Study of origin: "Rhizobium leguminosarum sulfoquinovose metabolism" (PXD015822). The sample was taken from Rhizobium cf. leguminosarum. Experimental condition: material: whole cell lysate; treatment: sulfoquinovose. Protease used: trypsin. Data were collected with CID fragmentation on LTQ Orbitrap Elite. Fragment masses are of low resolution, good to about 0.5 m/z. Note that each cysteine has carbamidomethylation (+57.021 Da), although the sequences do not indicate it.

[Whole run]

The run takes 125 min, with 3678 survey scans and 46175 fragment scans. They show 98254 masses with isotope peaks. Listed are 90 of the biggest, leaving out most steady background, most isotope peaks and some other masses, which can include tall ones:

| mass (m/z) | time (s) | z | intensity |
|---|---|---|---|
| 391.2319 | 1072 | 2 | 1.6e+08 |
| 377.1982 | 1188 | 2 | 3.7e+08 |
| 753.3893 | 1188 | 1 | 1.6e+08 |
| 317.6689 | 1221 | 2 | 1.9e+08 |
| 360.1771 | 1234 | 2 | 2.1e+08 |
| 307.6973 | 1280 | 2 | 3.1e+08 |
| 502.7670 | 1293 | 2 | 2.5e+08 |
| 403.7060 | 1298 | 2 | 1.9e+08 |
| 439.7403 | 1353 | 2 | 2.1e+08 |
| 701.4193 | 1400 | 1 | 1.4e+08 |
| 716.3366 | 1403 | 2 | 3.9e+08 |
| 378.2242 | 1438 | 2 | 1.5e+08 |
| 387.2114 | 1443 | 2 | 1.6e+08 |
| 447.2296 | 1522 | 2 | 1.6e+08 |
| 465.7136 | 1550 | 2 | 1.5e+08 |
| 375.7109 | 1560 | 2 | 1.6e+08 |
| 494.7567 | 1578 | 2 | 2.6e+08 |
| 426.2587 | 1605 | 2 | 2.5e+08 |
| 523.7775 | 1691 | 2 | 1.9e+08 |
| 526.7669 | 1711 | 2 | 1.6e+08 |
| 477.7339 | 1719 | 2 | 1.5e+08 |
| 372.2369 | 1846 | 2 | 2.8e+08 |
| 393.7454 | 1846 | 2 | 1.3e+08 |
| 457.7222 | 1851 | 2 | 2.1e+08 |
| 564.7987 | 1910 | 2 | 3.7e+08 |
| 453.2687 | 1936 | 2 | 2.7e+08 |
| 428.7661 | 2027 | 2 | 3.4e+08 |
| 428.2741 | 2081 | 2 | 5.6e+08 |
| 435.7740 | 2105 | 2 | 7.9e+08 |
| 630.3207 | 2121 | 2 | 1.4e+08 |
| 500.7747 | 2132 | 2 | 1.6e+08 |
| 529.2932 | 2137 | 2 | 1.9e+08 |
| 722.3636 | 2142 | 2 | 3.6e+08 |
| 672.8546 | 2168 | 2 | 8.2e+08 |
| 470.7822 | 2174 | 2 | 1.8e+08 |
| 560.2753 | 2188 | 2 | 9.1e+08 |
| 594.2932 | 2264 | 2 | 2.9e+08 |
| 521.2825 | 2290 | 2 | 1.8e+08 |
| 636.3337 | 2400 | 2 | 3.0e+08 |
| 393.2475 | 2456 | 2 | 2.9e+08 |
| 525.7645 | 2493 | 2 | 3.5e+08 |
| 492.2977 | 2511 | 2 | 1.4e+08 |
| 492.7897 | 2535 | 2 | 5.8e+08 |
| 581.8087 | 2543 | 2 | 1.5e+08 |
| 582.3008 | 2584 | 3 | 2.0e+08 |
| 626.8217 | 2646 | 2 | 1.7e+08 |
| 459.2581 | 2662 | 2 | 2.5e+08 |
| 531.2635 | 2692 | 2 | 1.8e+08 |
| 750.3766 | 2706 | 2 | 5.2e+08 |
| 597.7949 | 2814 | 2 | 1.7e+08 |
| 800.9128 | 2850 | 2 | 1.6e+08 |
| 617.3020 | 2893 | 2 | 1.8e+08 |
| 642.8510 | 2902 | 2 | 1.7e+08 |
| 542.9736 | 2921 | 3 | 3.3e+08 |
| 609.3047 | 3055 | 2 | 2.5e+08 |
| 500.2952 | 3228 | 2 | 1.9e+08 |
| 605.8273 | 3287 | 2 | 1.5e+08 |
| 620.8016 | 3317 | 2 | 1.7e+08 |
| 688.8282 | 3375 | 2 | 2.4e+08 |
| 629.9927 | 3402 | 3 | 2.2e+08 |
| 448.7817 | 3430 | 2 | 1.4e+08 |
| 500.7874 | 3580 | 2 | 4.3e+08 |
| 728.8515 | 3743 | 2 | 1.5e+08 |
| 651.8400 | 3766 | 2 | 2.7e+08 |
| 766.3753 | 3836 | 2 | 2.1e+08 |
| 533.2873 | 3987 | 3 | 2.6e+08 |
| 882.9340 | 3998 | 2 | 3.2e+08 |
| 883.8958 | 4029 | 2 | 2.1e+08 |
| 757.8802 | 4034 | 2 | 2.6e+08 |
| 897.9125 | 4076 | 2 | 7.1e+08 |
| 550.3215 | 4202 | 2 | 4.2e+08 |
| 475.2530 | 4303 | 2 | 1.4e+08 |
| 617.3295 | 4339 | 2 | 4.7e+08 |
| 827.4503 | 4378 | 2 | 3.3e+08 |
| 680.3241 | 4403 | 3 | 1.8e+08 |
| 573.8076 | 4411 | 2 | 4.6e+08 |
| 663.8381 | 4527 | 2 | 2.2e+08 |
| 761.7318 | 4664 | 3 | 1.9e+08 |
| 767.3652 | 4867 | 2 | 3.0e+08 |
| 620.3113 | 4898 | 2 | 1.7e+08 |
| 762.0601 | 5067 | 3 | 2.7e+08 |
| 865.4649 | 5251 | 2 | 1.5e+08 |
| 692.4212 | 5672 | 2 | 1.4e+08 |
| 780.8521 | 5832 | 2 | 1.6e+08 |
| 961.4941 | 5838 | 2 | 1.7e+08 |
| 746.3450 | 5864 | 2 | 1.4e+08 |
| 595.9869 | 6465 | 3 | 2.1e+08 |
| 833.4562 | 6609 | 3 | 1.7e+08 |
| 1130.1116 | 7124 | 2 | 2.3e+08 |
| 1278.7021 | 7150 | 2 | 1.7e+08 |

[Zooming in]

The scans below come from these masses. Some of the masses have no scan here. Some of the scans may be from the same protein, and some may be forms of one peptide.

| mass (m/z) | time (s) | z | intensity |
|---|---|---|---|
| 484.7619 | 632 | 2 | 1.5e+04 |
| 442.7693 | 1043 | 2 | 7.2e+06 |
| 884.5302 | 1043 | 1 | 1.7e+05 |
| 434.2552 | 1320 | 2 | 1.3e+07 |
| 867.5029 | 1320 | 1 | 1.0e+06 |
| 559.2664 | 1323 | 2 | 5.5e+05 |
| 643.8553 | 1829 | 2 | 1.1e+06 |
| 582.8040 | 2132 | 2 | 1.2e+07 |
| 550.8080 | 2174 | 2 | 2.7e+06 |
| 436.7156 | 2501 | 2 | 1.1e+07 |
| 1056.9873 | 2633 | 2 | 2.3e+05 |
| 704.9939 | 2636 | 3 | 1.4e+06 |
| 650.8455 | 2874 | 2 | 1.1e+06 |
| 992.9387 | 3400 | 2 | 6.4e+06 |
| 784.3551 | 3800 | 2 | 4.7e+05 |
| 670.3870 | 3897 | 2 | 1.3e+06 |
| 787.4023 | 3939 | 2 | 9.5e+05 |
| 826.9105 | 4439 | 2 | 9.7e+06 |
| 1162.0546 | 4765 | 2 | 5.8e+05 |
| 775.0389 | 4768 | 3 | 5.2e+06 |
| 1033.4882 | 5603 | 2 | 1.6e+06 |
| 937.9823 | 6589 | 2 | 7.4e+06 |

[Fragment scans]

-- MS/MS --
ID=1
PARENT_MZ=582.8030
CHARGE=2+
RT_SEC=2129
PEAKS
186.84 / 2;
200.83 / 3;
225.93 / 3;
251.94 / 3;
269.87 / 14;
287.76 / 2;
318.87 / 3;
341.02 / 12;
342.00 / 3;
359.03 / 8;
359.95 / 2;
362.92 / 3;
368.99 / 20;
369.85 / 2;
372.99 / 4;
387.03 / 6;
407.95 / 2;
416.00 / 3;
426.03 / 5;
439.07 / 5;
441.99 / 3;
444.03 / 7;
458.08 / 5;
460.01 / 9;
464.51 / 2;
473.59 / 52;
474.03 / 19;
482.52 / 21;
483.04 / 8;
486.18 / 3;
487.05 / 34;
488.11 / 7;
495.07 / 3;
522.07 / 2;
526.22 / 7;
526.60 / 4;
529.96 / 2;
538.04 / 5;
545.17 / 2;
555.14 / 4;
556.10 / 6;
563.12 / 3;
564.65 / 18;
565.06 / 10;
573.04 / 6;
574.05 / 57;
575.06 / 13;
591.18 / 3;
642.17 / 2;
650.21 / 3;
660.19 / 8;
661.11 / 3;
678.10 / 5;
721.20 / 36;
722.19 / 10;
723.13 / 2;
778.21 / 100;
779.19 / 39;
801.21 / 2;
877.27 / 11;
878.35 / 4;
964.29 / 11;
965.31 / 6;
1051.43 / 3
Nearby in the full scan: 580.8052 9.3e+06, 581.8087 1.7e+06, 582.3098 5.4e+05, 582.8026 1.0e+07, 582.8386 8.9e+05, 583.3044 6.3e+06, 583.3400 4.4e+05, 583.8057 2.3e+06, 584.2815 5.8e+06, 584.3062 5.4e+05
Leading candidate: LSSVGFSPAGSR
Certainty: 0.99
Protein: LPS-assembly lipoprotein (EHI47_10535, A0A444I4N0, Rhizobium leguminosarum)
Interpreted peaks:
200.83: b2
269.87: b3-H2O
318.87: y3
359.03: a4
368.99: b4-H2O
369.85: b4-H2O M+1
372.99: y4-NH3
387.03: b4
416.00: a5
426.03: b5-H2O
439.07: y9²⁺
444.03: b5
473.59: y10-H2O²⁺
482.52: y10²⁺
487.05: y5
488.11: y5 M+1
526.22: y11²⁺
556.10: y6-H2O
563.12: a6
573.04: b6-H2O
591.18: b6
650.21: a7
660.19: b7-H2O
661.11: b7-H2O M+1
678.10: b7
721.20: y7
722.19: y7 M+1
778.21: y8
779.19: y8 M+1
877.27: y9
878.35: y9 M+1
964.29: y10
965.31: y10 M+1
1051.43: y11

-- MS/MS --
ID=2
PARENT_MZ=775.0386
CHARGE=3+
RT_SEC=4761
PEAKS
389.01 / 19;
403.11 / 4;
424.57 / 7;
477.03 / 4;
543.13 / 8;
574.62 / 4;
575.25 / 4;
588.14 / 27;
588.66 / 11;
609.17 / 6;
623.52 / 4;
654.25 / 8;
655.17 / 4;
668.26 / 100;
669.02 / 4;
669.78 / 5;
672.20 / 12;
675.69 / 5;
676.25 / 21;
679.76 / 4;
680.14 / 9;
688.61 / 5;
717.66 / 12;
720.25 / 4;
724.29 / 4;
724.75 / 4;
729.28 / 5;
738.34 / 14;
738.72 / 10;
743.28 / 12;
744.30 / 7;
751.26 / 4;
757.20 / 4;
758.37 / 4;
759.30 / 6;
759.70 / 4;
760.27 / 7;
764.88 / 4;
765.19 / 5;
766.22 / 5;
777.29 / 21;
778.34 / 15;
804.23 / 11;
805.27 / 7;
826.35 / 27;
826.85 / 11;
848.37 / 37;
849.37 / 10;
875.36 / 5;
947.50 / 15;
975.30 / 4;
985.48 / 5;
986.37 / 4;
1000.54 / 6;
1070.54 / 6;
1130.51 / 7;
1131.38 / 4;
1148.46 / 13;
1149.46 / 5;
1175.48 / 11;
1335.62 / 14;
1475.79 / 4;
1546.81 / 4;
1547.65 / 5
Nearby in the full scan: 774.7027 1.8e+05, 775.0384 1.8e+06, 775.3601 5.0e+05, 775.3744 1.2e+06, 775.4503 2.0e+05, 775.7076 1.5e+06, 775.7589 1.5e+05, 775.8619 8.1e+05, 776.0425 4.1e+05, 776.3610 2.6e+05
Leading candidate: EKWDLPTDYPMVAPAYAEAR
Certainty: 0.99
Protein: Putative transcriptional regulator (GGE66_001891, A0A7Z0E4Z1, Rhizobium leguminosarum)
Interpreted peaks:
389.01: y7²⁺
588.14: y11²⁺
609.17: y5
654.25: b5-H2O
669.78: y12²⁺
672.20: b5
679.76: b11-H2O²⁺
729.28: b12-H2O²⁺
738.34: b12²⁺
751.26: b6-H2O
759.30: y7-H2O
760.27: y7-NH3
764.88: b13-H2O²⁺
777.29: y7
826.35: y15²⁺
848.37: y8
849.37: y8 M+1
947.50: y9
985.48: b8
1130.51: b9-H2O
1148.46: b9
1149.46: b9 M+1
1175.48: y11

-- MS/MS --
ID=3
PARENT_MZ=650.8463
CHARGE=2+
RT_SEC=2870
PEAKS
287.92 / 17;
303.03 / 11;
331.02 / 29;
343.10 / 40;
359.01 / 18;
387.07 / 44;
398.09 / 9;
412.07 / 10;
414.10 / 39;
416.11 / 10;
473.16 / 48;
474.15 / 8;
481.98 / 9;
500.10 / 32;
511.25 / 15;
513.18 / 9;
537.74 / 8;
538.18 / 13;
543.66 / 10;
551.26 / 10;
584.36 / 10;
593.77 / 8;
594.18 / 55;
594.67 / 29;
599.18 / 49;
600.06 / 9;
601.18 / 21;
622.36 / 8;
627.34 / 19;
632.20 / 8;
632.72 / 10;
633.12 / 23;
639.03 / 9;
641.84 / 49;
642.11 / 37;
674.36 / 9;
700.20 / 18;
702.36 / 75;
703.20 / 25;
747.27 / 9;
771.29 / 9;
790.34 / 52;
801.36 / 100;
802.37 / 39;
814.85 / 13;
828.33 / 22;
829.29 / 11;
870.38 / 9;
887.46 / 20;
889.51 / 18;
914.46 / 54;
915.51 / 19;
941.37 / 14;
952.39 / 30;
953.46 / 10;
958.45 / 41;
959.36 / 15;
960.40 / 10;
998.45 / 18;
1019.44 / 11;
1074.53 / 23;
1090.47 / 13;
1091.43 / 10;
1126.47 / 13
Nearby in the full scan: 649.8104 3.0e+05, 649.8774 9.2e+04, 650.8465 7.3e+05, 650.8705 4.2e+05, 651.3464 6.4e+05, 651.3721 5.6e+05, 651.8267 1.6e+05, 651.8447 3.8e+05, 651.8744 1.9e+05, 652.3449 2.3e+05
Leading candidate: DGDVIVTQGLQR
Certainty: 0.99
Protein: Efflux transporter periplasmic adaptor subunit (A4A59_05850, A0A154I7P8, Rhizobium leguminosarum)
Interpreted peaks:
287.92: b3
303.03: y2
359.01: a4
387.07: b4
398.09: y3-H2O
416.11: y3
473.16: y4
474.15: y4 M+1
500.10: b5
593.77: y11²⁺
599.18: b6
600.06: b6 M+1
601.18: y5
641.84: precursor-H2O²⁺
700.20: b7
702.36: y6
703.20: y6 M+1
801.36: y7
802.37: y7 M+1
828.33: b8
829.29: b8 M+1
914.46: y8
915.51: y8 M+1
998.45: b10
1126.47: b11

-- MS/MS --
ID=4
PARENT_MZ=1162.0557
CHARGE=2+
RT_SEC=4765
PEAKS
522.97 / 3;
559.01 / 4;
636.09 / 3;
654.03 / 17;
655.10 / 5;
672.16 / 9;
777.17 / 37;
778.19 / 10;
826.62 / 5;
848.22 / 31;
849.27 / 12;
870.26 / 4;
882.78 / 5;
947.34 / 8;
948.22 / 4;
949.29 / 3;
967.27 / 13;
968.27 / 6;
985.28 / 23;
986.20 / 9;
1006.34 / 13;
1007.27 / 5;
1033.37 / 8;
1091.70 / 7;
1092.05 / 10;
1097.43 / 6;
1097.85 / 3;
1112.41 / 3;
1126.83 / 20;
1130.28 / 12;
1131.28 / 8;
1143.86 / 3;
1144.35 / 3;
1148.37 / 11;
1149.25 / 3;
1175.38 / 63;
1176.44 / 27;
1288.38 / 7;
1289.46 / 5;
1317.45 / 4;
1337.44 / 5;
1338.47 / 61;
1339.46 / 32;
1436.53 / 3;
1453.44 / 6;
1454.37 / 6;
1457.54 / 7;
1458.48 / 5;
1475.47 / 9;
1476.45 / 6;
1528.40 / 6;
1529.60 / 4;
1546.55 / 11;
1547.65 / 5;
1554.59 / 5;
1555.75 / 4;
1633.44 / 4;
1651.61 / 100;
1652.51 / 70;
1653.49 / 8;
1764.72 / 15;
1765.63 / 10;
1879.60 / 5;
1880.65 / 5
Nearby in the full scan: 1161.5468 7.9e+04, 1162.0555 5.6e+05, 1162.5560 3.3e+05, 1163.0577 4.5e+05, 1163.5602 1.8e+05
Same neutral mass as scan 2, at another charge and at about the same time. Recurring here: scan 2's b5, b8, b9, y7, y8, y9 and y11.
Leading candidate: EKWDLPTDYPMVAPAYAEAR
Certainty: 0.99
Protein: Putative transcriptional regulator (GGE66_001891, A0A7Z0E4Z1, Rhizobium leguminosarum)
Interpreted peaks:
559.01: b4
654.03: b5-H2O
672.16: b5
777.17: y7
778.19: y7 M+1
848.22: y8
849.27: y8 M+1
870.26: b7
882.78: y16²⁺
947.34: y9
948.22: y9 M+1
967.27: b8-H2O
985.28: b8
986.20: b8 M+1
1033.37: y18²⁺
1097.43: y19²⁺
1130.28: b9-H2O
1148.37: b9
1149.25: b9 M+1
1175.38: y11
1176.44: y11 M+1
1338.47: y12
1339.46: y12 M+1
1436.53: y13-NH3
1453.44: y13
1454.37: y13 M+1
1457.54: b12-H2O
1475.47: b12
1476.45: b12 M+1
1546.55: b13
1547.65: b13 M+1
1554.59: y14
1555.75: y14 M+1
1651.61: y15
1652.51: y15 M+1
1764.72: y16
1765.63: y16 M+1
1879.60: y17
1880.65: y17 M+1

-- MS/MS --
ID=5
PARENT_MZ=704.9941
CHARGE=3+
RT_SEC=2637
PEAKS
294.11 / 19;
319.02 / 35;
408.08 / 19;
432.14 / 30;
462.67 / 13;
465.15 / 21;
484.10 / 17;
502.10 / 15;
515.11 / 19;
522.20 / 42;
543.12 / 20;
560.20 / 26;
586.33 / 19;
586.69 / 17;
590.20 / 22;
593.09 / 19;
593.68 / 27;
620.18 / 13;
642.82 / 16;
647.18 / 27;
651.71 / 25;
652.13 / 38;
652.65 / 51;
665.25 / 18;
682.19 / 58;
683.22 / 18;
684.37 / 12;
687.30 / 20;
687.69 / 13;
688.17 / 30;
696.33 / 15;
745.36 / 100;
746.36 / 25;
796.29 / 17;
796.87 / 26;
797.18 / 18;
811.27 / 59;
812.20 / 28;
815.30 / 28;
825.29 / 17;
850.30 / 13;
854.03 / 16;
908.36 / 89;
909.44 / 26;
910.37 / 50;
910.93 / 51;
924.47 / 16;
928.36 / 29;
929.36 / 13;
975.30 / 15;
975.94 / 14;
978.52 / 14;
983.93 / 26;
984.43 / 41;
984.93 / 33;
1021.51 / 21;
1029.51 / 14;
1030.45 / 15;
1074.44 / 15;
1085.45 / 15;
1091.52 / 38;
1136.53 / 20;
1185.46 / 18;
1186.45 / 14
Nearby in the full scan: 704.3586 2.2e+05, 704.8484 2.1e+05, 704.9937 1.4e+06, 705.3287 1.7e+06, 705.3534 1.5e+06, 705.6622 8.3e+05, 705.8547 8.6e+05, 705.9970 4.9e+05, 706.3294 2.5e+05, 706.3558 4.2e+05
Leading candidate: KSVQDEQITCLECGGNFK
Certainty: 0.99
Protein: Putative transcriptional regulator (GGE66_001891, A0A7Z0E4Z1, Rhizobium leguminosarum)
Interpreted peaks:
294.11: y2
408.08: y3 or b7²⁺
462.67: y8²⁺
465.15: y4
515.11: b9²⁺
522.20: y5
543.12: y9²⁺
586.33: b10-H2O²⁺
593.68: y10²⁺
642.82: b11-H2O²⁺
652.13: b11²⁺
682.19: y6
683.22: y6 M+1
687.30: b6
796.29: b13²⁺
811.27: y7
812.20: y7 M+1
815.30: b7
825.29: b14²⁺
910.37: b16²⁺ or b8-H2O
924.47: y8
928.36: b8
929.36: b8 M+1
983.93: b17²⁺ or y17-H2O²⁺
1029.51: b9
1185.46: y10
1186.45: y10 M+1

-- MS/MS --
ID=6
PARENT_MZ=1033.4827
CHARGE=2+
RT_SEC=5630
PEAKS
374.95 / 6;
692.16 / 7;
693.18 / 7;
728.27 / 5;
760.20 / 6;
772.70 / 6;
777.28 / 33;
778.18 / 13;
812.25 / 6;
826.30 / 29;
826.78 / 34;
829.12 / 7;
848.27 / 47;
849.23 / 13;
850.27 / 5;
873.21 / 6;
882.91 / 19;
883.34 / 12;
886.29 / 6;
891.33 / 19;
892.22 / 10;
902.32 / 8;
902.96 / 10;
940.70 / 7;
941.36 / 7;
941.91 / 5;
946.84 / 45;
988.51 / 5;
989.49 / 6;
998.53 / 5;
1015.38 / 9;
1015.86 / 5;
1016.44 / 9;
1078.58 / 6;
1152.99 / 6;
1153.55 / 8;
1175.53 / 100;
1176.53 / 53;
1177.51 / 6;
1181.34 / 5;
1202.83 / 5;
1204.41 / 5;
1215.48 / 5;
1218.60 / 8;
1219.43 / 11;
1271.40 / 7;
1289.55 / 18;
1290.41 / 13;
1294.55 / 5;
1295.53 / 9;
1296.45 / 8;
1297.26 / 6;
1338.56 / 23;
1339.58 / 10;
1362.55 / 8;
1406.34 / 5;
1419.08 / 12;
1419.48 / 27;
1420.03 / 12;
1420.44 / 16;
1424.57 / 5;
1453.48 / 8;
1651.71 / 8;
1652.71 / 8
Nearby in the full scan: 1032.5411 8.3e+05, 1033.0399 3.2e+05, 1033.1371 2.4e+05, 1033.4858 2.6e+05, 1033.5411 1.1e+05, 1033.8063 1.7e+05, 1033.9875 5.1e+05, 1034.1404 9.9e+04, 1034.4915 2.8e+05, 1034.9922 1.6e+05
Compared with scan 2, this peptide measures about 257.14 Da lighter. Recurring here: scan 2's y7, y8, y11 and y15²⁺. Moved by the same mass: that scan's b8 to 728.27 (b6 here), b9 to 891.33 (b7 here).
Leading candidate: WDLPTDYPMVAPAYAEAR
Certainty: 0.99
Protein: Putative transcriptional regulator (GGE66_001891, A0A7Z0E4Z1, Rhizobium leguminosarum)
Interpreted peaks:
728.27: b6
777.28: y7
778.18: y7 M+1
826.78: y15²⁺
848.27: y8
849.23: y8 M+1
873.21: b7-H2O
882.91: y16²⁺
891.33: b7
892.22: b7 M+1
988.51: b8
1078.58: y10
1175.53: y11
1176.53: y11 M+1
1218.60: b10
1271.40: b11-H2O
1289.55: b11
1290.41: b11 M+1
1338.56: y12
1339.58: y12 M+1
1453.48: y13
1651.71: y15
1652.71: y15 M+1

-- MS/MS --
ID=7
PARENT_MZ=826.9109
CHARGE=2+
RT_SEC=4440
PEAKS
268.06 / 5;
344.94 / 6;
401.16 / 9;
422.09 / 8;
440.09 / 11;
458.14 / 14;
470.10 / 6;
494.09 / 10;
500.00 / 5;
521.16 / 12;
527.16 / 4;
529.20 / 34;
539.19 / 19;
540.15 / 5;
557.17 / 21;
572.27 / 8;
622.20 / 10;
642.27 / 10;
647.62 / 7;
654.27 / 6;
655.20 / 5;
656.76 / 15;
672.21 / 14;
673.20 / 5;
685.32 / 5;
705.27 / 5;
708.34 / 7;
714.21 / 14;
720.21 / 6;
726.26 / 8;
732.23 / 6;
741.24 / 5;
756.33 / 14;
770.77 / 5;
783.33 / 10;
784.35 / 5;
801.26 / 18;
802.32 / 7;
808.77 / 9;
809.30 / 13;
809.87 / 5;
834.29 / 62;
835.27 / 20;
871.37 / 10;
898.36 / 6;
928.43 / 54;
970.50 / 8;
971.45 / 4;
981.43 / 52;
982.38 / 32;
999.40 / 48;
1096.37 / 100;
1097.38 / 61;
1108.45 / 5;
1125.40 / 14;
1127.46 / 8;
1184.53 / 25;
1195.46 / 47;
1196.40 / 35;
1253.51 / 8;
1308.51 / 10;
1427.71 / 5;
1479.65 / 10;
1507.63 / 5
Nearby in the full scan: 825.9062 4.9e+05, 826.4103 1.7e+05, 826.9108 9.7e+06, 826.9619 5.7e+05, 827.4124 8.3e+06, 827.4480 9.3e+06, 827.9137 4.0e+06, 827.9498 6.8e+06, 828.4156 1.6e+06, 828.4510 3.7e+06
Leading candidate: ATTALVDFPDQEFAK
Certainty: 0.99
Protein: LPS-assembly lipoprotein (EHI47_10535, A0A444I4N0, Rhizobium leguminosarum)
Interpreted peaks:
344.94: b4
440.09: b5-H2O
458.14: b5
494.09: y4
529.20: a6
539.19: b6-H2O
540.15: b6-H2O M+1
557.17: b6
622.20: y5
654.27: b7-H2O
672.21: b7
673.20: b7 M+1
720.21: y6-NH3
801.26: b8-H2O
834.29: y7
835.27: y7 M+1
898.36: b9-H2O
981.43: y8
982.38: y8 M+1
1096.37: y9
1097.38: y9 M+1
1195.46: y10
1196.40: y10 M+1
1308.51: y11

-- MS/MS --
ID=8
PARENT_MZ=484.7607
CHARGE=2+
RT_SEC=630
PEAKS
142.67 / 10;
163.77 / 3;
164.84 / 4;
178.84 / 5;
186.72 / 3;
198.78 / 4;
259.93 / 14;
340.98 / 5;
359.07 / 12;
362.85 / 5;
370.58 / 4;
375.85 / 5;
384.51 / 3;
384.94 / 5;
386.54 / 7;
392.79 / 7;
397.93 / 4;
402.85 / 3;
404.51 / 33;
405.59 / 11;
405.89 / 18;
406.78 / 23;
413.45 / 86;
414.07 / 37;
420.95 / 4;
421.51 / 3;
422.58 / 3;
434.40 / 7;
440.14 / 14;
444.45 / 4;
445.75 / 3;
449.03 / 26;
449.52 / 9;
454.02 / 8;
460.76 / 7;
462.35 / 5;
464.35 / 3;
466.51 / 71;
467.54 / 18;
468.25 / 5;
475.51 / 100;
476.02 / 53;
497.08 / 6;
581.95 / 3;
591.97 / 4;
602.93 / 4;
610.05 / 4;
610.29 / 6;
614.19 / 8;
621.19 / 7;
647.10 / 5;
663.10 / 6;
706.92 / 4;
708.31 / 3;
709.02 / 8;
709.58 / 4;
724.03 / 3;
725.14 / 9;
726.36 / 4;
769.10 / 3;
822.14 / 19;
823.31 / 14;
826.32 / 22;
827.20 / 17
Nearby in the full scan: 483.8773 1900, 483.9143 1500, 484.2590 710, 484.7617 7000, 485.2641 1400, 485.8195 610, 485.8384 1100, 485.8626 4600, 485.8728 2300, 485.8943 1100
Leading candidate: AATDNHVIK
Certainty: 0.75
Protein: LPS-assembly lipoprotein (EHI47_10535, A0A444I4N0, Rhizobium leguminosarum), if the peptide is right
Interpreted peaks:
142.67: b2
259.93: y2
359.07: y3
404.51: y7-H2O²⁺
413.45: y7²⁺
440.14: y8-H2O²⁺
449.03: y8²⁺
475.51: precursor-H2O²⁺
591.97: b6-H2O
709.02: b7
725.14: y6
822.14: b8
826.32: y7

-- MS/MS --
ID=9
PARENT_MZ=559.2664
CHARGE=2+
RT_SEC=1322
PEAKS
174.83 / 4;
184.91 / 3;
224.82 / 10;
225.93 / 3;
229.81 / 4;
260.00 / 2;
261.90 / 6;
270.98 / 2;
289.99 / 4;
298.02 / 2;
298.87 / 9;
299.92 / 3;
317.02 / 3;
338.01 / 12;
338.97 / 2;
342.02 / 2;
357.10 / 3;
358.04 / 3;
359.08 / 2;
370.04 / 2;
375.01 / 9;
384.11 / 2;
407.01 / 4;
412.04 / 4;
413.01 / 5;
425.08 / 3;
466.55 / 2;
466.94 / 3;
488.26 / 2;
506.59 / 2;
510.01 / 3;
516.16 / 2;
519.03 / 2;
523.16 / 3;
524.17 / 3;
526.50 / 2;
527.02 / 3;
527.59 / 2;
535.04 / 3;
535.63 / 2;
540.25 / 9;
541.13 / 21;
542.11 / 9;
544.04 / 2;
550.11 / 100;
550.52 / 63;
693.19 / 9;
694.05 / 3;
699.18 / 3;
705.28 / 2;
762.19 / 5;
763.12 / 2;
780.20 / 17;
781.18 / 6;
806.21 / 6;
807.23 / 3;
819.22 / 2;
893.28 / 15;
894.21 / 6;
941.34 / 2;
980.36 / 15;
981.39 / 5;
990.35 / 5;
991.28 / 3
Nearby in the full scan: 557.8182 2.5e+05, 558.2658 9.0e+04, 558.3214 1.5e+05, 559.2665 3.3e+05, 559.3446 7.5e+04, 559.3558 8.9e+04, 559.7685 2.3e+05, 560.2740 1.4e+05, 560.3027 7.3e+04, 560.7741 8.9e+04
Leading candidate: HSLSPEEYR
Certainty: 0.99
Protein: Putative transcriptional regulator (GGE66_001891, A0A7Z0E4Z1, Rhizobium leguminosarum)
Interpreted peaks:
224.82: b2
298.87: y4²⁺
338.01: y2 or b3
407.01: b4-H2O
425.08: b4
550.11: precursor-H2O²⁺
693.19: y5
694.05: y5 M+1
780.20: y6 or b7
893.28: y7
894.21: y7 M+1
980.36: y8
981.39: y8 M+1

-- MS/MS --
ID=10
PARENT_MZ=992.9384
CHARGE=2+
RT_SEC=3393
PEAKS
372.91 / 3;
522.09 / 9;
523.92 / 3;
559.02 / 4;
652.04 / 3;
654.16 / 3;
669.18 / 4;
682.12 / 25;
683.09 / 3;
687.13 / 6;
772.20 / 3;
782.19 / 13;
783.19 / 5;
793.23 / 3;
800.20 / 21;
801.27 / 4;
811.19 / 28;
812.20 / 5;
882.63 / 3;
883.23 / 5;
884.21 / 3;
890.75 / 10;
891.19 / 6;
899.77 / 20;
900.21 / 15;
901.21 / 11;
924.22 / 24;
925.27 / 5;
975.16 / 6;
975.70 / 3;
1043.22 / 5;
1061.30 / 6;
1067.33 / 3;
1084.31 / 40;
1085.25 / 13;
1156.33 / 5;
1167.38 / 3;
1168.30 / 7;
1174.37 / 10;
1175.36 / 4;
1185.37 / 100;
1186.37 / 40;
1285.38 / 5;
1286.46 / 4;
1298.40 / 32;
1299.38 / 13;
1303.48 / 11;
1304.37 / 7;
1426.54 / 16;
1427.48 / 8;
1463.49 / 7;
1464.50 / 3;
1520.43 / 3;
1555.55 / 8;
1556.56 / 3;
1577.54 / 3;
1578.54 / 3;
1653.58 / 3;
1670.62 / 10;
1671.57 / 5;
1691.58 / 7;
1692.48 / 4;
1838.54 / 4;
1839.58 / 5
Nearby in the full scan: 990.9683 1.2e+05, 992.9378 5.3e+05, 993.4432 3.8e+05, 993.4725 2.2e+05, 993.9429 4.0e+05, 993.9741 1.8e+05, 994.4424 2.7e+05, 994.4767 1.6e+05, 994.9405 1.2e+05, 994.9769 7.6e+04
Compared with scan 5, the neutral mass is about 128.10 Da lighter. Recurring here: that scan's y5, y6, y7, y8 and y10. Shifted by that mass: that scan's b6 to 559.02 (b5 here), b7 to 687.13 (b6 here), b8 to 800.20 (b7 here).
Leading candidate: SVQDEQITCLECGGNFK
Certainty: 0.99
Protein: Putative transcriptional regulator (GGE66_001891, A0A7Z0E4Z1, Rhizobium leguminosarum)
Interpreted peaks:
522.09: y5
559.02: b5
669.18: b6-H2O
682.12: y6
683.09: y6 M+1
687.13: b6
772.20: a7
782.19: b7-H2O
793.23: y7-H2O
800.20: b7
801.27: b7 M+1
811.19: y7
812.20: y7 M+1
883.23: b8-H2O
890.75: y15-H2O²⁺
899.77: y15²⁺
924.22: y8
925.27: y8 M+1
1043.22: b9-H2O
1061.30: b9
1067.33: y9-NH3
1084.31: y9
1085.25: y9 M+1
1156.33: b10-H2O
1167.38: y10-H2O
1168.30: y10-NH3
1174.37: b10
1175.36: b10 M+1
1185.37: y10
1186.37: y10 M+1
1285.38: b11-H2O
1298.40: y11
1299.38: y11 M+1
1303.48: b11
1304.37: b11 M+1
1426.54: y12
1427.48: y12 M+1
1463.49: b12
1464.50: b12 M+1
1520.43: b13
1555.55: y13
1556.56: y13 M+1
1577.54: b14
1578.54: b14 M+1
1653.58: y14-NH3
1670.62: y14
1671.57: y14 M+1
1691.58: b15
1692.48: b15 M+1
1838.54: b16
1839.58: b16 M+1

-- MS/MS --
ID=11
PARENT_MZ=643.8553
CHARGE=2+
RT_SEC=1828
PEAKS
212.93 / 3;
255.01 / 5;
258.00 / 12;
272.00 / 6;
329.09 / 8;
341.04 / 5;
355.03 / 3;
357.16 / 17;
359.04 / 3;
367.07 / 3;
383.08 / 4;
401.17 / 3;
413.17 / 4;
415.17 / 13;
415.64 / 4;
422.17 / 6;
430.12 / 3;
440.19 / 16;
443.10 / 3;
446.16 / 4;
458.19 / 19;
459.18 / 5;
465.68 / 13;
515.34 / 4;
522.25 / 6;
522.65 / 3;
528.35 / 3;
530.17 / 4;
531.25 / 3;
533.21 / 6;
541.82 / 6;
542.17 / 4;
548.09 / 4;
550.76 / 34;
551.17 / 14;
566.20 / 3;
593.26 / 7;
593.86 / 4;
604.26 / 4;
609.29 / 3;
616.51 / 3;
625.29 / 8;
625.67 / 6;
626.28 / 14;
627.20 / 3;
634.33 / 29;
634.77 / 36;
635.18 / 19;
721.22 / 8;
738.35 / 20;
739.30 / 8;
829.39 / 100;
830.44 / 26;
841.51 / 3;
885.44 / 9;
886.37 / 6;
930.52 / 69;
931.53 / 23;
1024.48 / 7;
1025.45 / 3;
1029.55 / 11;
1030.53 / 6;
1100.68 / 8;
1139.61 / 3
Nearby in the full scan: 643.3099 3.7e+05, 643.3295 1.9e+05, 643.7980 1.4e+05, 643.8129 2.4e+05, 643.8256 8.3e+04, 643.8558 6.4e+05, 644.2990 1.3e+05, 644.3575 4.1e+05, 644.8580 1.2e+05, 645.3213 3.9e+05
Leading candidate: SVAVTPQASGTIR
Certainty: 0.99
Protein: Efflux transporter periplasmic adaptor subunit (A4A59_05850, A0A154I7P8, Rhizobium leguminosarum)
Interpreted peaks:
258.00: b3
329.09: a4
357.16: b4
415.17: y8²⁺
440.19: b5-H2O
446.16: y4
458.19: b5
459.18: b5 M+1
465.68: y9²⁺
533.21: y5
550.76: y11²⁺
604.26: y6
634.77: precursor-H2O²⁺
829.39: y8
830.44: y8 M+1
841.51: b9
930.52: y9
931.53: y9 M+1
1029.55: y10
1030.53: y10 M+1
1100.68: y11

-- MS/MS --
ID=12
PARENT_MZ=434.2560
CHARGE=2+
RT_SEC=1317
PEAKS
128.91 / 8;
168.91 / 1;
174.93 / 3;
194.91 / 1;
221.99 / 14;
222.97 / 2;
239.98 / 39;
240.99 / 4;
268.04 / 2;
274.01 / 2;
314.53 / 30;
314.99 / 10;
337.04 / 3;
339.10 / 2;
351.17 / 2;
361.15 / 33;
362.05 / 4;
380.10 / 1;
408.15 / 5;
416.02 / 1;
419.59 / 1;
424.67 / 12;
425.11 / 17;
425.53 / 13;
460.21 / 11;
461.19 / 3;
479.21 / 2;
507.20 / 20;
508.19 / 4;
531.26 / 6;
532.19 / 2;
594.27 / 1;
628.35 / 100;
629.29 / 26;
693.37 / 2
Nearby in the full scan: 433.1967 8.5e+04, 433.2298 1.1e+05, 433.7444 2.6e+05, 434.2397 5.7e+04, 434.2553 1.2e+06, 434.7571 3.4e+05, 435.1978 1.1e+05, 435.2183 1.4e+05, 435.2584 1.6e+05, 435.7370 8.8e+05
Leading candidate: (-17.03)-QKPAVSVR
Certainty: 0.99
Protein: Putative transcriptional regulator (GGE66_001891, A0A7Z0E4Z1, Rhizobium leguminosarum)
Interpreted peaks:
174.93: y1
221.99: b2-H2O
239.98: b2
274.01: y2
314.53: y6²⁺
337.04: b3
361.15: y3
362.05: y3 M+1
408.15: b4
425.11: precursor-H2O²⁺
460.21: y4
461.19: y4 M+1
479.21: a5
507.20: b5
508.19: b5 M+1
531.26: y5
532.19: y5 M+1
594.27: b6
628.35: y6
629.29: y6 M+1

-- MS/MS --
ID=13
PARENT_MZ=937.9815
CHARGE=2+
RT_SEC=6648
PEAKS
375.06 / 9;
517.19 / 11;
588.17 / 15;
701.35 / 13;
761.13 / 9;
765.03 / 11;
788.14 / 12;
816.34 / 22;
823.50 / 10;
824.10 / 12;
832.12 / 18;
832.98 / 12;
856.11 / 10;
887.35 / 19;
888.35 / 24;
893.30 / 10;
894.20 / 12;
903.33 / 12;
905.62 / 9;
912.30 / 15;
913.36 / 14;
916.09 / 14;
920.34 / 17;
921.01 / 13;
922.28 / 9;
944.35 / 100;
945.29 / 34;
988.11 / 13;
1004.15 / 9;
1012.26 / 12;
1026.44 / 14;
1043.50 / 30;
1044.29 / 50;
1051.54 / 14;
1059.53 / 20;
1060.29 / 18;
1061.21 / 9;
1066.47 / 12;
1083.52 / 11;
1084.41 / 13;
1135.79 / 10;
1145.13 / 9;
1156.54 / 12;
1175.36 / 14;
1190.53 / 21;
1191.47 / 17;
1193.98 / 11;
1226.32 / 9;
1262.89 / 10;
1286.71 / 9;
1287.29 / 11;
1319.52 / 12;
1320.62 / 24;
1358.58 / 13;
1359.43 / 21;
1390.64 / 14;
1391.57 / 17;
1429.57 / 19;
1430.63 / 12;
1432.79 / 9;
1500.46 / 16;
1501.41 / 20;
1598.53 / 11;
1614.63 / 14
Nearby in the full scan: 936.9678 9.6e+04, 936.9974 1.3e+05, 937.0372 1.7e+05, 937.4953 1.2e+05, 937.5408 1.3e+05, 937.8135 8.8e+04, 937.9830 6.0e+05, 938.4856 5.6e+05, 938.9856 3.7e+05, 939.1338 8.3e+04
Leading candidate: AADQVAEFVGADIAAALSR
Certainty: 0.99
Protein: LPS-assembly lipoprotein (EHI47_10535, A0A444I4N0, Rhizobium leguminosarum)
Interpreted peaks:
375.06: y3
517.19: y5
588.17: y6
701.35: y7
816.34: y8
887.35: y9
903.33: a9
944.35: y10
945.29: y10 M+1
1026.44: y11-NH3
1043.50: y11
1059.53: b11
1190.53: y12
1191.47: y12 M+1
1319.52: y13
1358.58: b14
1390.64: y14
1429.57: b15
1430.63: b15 M+1

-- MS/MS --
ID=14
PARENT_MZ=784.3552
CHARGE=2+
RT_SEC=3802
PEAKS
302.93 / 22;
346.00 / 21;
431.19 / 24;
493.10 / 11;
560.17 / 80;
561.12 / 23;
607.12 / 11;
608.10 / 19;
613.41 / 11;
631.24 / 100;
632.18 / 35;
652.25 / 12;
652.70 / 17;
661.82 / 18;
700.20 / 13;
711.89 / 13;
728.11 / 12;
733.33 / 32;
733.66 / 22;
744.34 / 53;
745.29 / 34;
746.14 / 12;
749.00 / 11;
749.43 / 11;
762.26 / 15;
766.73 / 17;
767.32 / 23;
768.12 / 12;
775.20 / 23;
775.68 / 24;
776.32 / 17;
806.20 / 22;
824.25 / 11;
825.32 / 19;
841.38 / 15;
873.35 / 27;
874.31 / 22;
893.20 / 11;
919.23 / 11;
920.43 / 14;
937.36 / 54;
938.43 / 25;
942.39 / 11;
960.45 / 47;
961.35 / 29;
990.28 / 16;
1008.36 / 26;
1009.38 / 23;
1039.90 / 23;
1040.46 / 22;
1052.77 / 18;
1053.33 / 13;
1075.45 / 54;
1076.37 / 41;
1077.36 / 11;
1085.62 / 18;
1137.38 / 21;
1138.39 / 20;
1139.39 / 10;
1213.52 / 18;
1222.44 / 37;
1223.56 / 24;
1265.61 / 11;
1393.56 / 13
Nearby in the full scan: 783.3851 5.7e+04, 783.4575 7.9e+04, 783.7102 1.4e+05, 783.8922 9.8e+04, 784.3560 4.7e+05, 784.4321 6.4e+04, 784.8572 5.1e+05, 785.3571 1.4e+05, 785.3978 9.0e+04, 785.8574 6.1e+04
Leading candidate: MDVFDSEIAEQGAR
Certainty: 0.99
Protein: Efflux transporter periplasmic adaptor subunit (A4A59_05850, A0A154I7P8, Rhizobium leguminosarum)
Interpreted peaks:
346.00: b3
431.19: y4
493.10: b4
560.17: y5
561.12: y5 M+1
608.10: b5
631.24: y6
632.18: y6 M+1
744.34: y7
775.20: precursor-H2O²⁺
806.20: b7-H2O
824.25: b7
873.35: y8
919.23: b8-H2O
937.36: b8
938.43: b8 M+1
942.39: y9-H2O
960.45: y9
961.35: y9 M+1
990.28: b9-H2O
1008.36: b9
1075.45: y10
1076.37: y10 M+1
1137.38: b10
1222.44: y11
1223.56: y11 M+1
1265.61: b11
1393.56: b13

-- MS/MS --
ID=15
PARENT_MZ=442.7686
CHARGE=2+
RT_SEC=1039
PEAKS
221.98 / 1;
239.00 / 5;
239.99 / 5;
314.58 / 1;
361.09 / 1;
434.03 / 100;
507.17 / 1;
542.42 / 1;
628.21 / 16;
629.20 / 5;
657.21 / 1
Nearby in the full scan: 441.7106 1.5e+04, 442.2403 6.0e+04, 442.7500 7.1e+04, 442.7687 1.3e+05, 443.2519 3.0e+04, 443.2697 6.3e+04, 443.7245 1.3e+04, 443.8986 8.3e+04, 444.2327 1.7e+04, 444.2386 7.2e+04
Leading candidate: QKPAVSVR
Certainty: 0.90
Protein: Putative transcriptional regulator (GGE66_001891, A0A7Z0E4Z1, Rhizobium leguminosarum)
Interpreted peaks:
239.00: b2-H2O
239.99: b2-NH3
434.03: precursor-H2O²⁺
628.21: y6
629.20: y6 M+1

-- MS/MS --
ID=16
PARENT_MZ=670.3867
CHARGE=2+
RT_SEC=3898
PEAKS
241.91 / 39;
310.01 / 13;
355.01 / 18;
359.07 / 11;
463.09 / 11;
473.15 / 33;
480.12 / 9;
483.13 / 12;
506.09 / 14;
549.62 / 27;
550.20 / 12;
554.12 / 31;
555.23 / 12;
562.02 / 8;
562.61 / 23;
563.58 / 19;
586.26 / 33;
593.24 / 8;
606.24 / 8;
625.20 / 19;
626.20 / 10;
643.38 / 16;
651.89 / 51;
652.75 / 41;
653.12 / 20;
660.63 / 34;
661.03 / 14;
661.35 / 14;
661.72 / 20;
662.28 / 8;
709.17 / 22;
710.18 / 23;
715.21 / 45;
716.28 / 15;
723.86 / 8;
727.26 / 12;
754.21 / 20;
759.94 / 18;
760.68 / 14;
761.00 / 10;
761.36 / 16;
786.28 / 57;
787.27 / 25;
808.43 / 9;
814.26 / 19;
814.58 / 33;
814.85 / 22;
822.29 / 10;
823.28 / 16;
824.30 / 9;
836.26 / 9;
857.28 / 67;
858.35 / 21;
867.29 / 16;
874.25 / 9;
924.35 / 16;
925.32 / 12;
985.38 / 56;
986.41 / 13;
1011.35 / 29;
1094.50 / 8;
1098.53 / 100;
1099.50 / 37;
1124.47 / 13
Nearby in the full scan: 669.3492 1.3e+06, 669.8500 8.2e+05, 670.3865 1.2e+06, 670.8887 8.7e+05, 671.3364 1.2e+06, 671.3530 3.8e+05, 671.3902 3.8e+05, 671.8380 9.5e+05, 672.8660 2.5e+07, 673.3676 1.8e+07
Leading candidate: LQLQAAELNLAR
Certainty: 0.99
Protein: Efflux transporter periplasmic adaptor subunit (A4A59_05850, A0A154I7P8, Rhizobium leguminosarum)
Interpreted peaks:
241.91: b2
355.01: b3
359.07: y3
473.15: y4
483.13: b4
549.62: y10²⁺
554.12: b5
555.23: b5 M+1
586.26: y5
625.20: b6
626.20: b6 M+1
661.35: precursor-H2O²⁺
715.21: y6
716.28: y6 M+1
754.21: b7
786.28: y7
787.27: y7 M+1
857.28: y8
858.35: y8 M+1
867.29: b8
985.38: y9
986.41: y9 M+1
1094.50: b10
1098.53: y10
1099.50: y10 M+1

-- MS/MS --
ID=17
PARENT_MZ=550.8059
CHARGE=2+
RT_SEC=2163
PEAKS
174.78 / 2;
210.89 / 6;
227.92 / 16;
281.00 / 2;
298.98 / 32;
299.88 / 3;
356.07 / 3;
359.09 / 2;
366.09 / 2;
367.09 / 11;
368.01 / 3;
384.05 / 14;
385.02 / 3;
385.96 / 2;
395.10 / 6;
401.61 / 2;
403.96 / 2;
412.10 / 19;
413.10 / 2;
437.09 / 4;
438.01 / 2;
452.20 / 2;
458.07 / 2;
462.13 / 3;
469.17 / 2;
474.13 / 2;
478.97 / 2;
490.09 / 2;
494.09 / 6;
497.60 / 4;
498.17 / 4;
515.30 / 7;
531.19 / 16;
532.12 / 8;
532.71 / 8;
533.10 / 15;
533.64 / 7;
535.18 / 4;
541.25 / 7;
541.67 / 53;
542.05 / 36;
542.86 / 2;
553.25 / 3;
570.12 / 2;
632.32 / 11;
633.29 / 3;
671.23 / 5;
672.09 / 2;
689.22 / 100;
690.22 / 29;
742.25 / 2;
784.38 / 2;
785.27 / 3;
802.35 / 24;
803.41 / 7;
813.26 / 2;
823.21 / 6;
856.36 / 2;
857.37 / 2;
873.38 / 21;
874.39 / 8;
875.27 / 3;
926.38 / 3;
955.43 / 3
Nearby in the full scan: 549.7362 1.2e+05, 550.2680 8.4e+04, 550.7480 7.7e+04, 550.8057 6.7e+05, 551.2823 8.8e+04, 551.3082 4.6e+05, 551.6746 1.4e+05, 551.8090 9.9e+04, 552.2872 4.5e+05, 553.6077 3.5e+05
Leading candidate: LNAIGTGDAIR
Certainty: 0.99
Protein: Efflux transporter periplasmic adaptor subunit (A4A59_05850, A0A154I7P8, Rhizobium leguminosarum)
Interpreted peaks:
227.92: b2
281.00: b3-H2O
298.98: b3
359.09: y3
384.05: a4
395.10: b4-NH3
412.10: b4
413.10: b4 M+1
452.20: b5-NH3
469.17: b5
474.13: y4
531.19: y5
541.67: precursor-H2O²⁺
553.25: b6-NH3
632.32: y6
633.29: y6 M+1
671.23: y7-H2O
672.09: y7-H2O M+1
689.22: y7
690.22: y7 M+1
742.25: b8
784.38: y8-H2O
802.35: y8
803.41: y8 M+1
813.26: b9
856.36: y9-NH3
873.38: y9
874.39: y9 M+1
926.38: b10

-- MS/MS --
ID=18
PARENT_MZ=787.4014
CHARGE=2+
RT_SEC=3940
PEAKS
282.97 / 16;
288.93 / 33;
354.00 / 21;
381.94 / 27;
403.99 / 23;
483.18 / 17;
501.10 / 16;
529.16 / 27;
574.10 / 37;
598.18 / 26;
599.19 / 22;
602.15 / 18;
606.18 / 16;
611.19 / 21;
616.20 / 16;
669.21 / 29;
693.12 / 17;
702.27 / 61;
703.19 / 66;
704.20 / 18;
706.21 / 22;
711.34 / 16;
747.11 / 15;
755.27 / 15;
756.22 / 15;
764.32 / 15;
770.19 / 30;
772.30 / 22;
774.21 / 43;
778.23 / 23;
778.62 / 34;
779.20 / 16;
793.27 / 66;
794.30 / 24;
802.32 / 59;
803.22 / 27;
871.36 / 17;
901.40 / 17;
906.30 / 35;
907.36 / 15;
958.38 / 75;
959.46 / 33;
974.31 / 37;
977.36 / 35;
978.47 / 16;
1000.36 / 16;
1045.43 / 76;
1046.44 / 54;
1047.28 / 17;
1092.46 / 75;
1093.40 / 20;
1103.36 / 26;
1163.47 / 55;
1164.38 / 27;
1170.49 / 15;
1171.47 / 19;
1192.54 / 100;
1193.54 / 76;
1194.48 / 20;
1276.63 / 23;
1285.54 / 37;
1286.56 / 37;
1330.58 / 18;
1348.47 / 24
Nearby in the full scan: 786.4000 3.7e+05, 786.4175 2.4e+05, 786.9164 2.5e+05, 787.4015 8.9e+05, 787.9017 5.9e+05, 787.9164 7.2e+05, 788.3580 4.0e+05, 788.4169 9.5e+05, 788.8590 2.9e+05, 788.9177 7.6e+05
Leading candidate: PGQVFSGVVEAVDNR
Certainty: 0.99
Protein: Efflux transporter periplasmic adaptor subunit (A4A59_05850, A0A154I7P8, Rhizobium leguminosarum)
Interpreted peaks:
282.97: b3
288.93: y2
403.99: y3
501.10: a5
529.16: b5
574.10: y5
598.18: b6-H2O
616.20: b6
703.19: y6
704.20: y6 M+1
755.27: b8-NH3
772.30: b8
778.62: precursor-H2O²⁺
802.32: y7
803.22: y7 M+1
871.36: b9
901.40: y8
958.38: y9
959.46: y9 M+1
1000.36: b10
1045.43: y10
1046.44: y10 M+1
1170.49: b12
1192.54: y11
1193.54: y11 M+1
1285.54: b13
1286.56: b13 M+1

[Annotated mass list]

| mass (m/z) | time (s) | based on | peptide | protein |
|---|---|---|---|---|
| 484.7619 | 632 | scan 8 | AATDNHVIK (uncertain) | LPS-assembly lipoprotein (A0A444I4N0), if the peptide is right |
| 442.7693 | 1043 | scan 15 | QKPAVSVR | Putative transcriptional regulator (A0A7Z0E4Z1) |
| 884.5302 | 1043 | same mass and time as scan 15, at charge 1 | QKPAVSVR | Putative transcriptional regulator (A0A7Z0E4Z1) |
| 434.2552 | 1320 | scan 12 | (-17.03)-QKPAVSVR | Putative transcriptional regulator (A0A7Z0E4Z1) |
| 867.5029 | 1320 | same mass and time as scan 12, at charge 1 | (-17.03)-QKPAVSVR | Putative transcriptional regulator (A0A7Z0E4Z1) |
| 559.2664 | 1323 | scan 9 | HSLSPEEYR | Putative transcriptional regulator (A0A7Z0E4Z1) |
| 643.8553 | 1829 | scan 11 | SVAVTPQASGTIR | Efflux transporter periplasmic adaptor subunit (A0A154I7P8) |
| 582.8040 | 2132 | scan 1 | LSSVGFSPAGSR | LPS-assembly lipoprotein (A0A444I4N0) |
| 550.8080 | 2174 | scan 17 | LNAIGTGDAIR | Efflux transporter periplasmic adaptor subunit (A0A154I7P8) |
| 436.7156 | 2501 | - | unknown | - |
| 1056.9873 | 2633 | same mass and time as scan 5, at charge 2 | KSVQDEQITCLECGGNFK | Putative transcriptional regulator (A0A7Z0E4Z1) |
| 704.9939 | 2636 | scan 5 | KSVQDEQITCLECGGNFK | Putative transcriptional regulator (A0A7Z0E4Z1) |
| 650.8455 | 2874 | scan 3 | DGDVIVTQGLQR | Efflux transporter periplasmic adaptor subunit (A0A154I7P8) |
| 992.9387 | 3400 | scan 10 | SVQDEQITCLECGGNFK | Putative transcriptional regulator (A0A7Z0E4Z1) |
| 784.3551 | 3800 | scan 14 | MDVFDSEIAEQGAR | Efflux transporter periplasmic adaptor subunit (A0A154I7P8) |
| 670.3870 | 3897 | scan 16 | LQLQAAELNLAR | Efflux transporter periplasmic adaptor subunit (A0A154I7P8) |
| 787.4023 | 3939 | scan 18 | PGQVFSGVVEAVDNR | Efflux transporter periplasmic adaptor subunit (A0A154I7P8) |
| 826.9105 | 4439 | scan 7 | ATTALVDFPDQEFAK | LPS-assembly lipoprotein (A0A444I4N0) |
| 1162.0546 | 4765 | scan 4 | EKWDLPTDYPMVAPAYAEAR | Putative transcriptional regulator (A0A7Z0E4Z1) |
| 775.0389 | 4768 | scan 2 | EKWDLPTDYPMVAPAYAEAR | Putative transcriptional regulator (A0A7Z0E4Z1) |
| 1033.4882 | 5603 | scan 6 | WDLPTDYPMVAPAYAEAR | Putative transcriptional regulator (A0A7Z0E4Z1) |
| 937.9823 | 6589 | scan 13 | AADQVAEFVGADIAAALSR | LPS-assembly lipoprotein (A0A444I4N0) |

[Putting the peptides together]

- Scans 1, 7 and 13: 3 peptides of LPS-assembly lipoprotein (EHI47_10535, A0A444I4N0, Rhizobium leguminosarum). These scans cover residues 44-55, 130-144 and 155-173 of its 173 residues. Scan 8 may belong here too.
- Scans 2, 4, 5, 6, 9, 10, 12 and 15: 6 peptides of Putative transcriptional regulator (GGE66_001891, A0A7Z0E4Z1, Rhizobium leguminosarum). These scans cover residues 62-87 and 97-125 of its 143 residues.
- Scans 3, 11, 14, 16, 17 and 18: 6 peptides of Efflux transporter periplasmic adaptor subunit (A4A59_05850, A0A154I7P8, Rhizobium leguminosarum). These scans cover residues 102-125, 180-205, 270-284 and 370-381 of its 403 residues.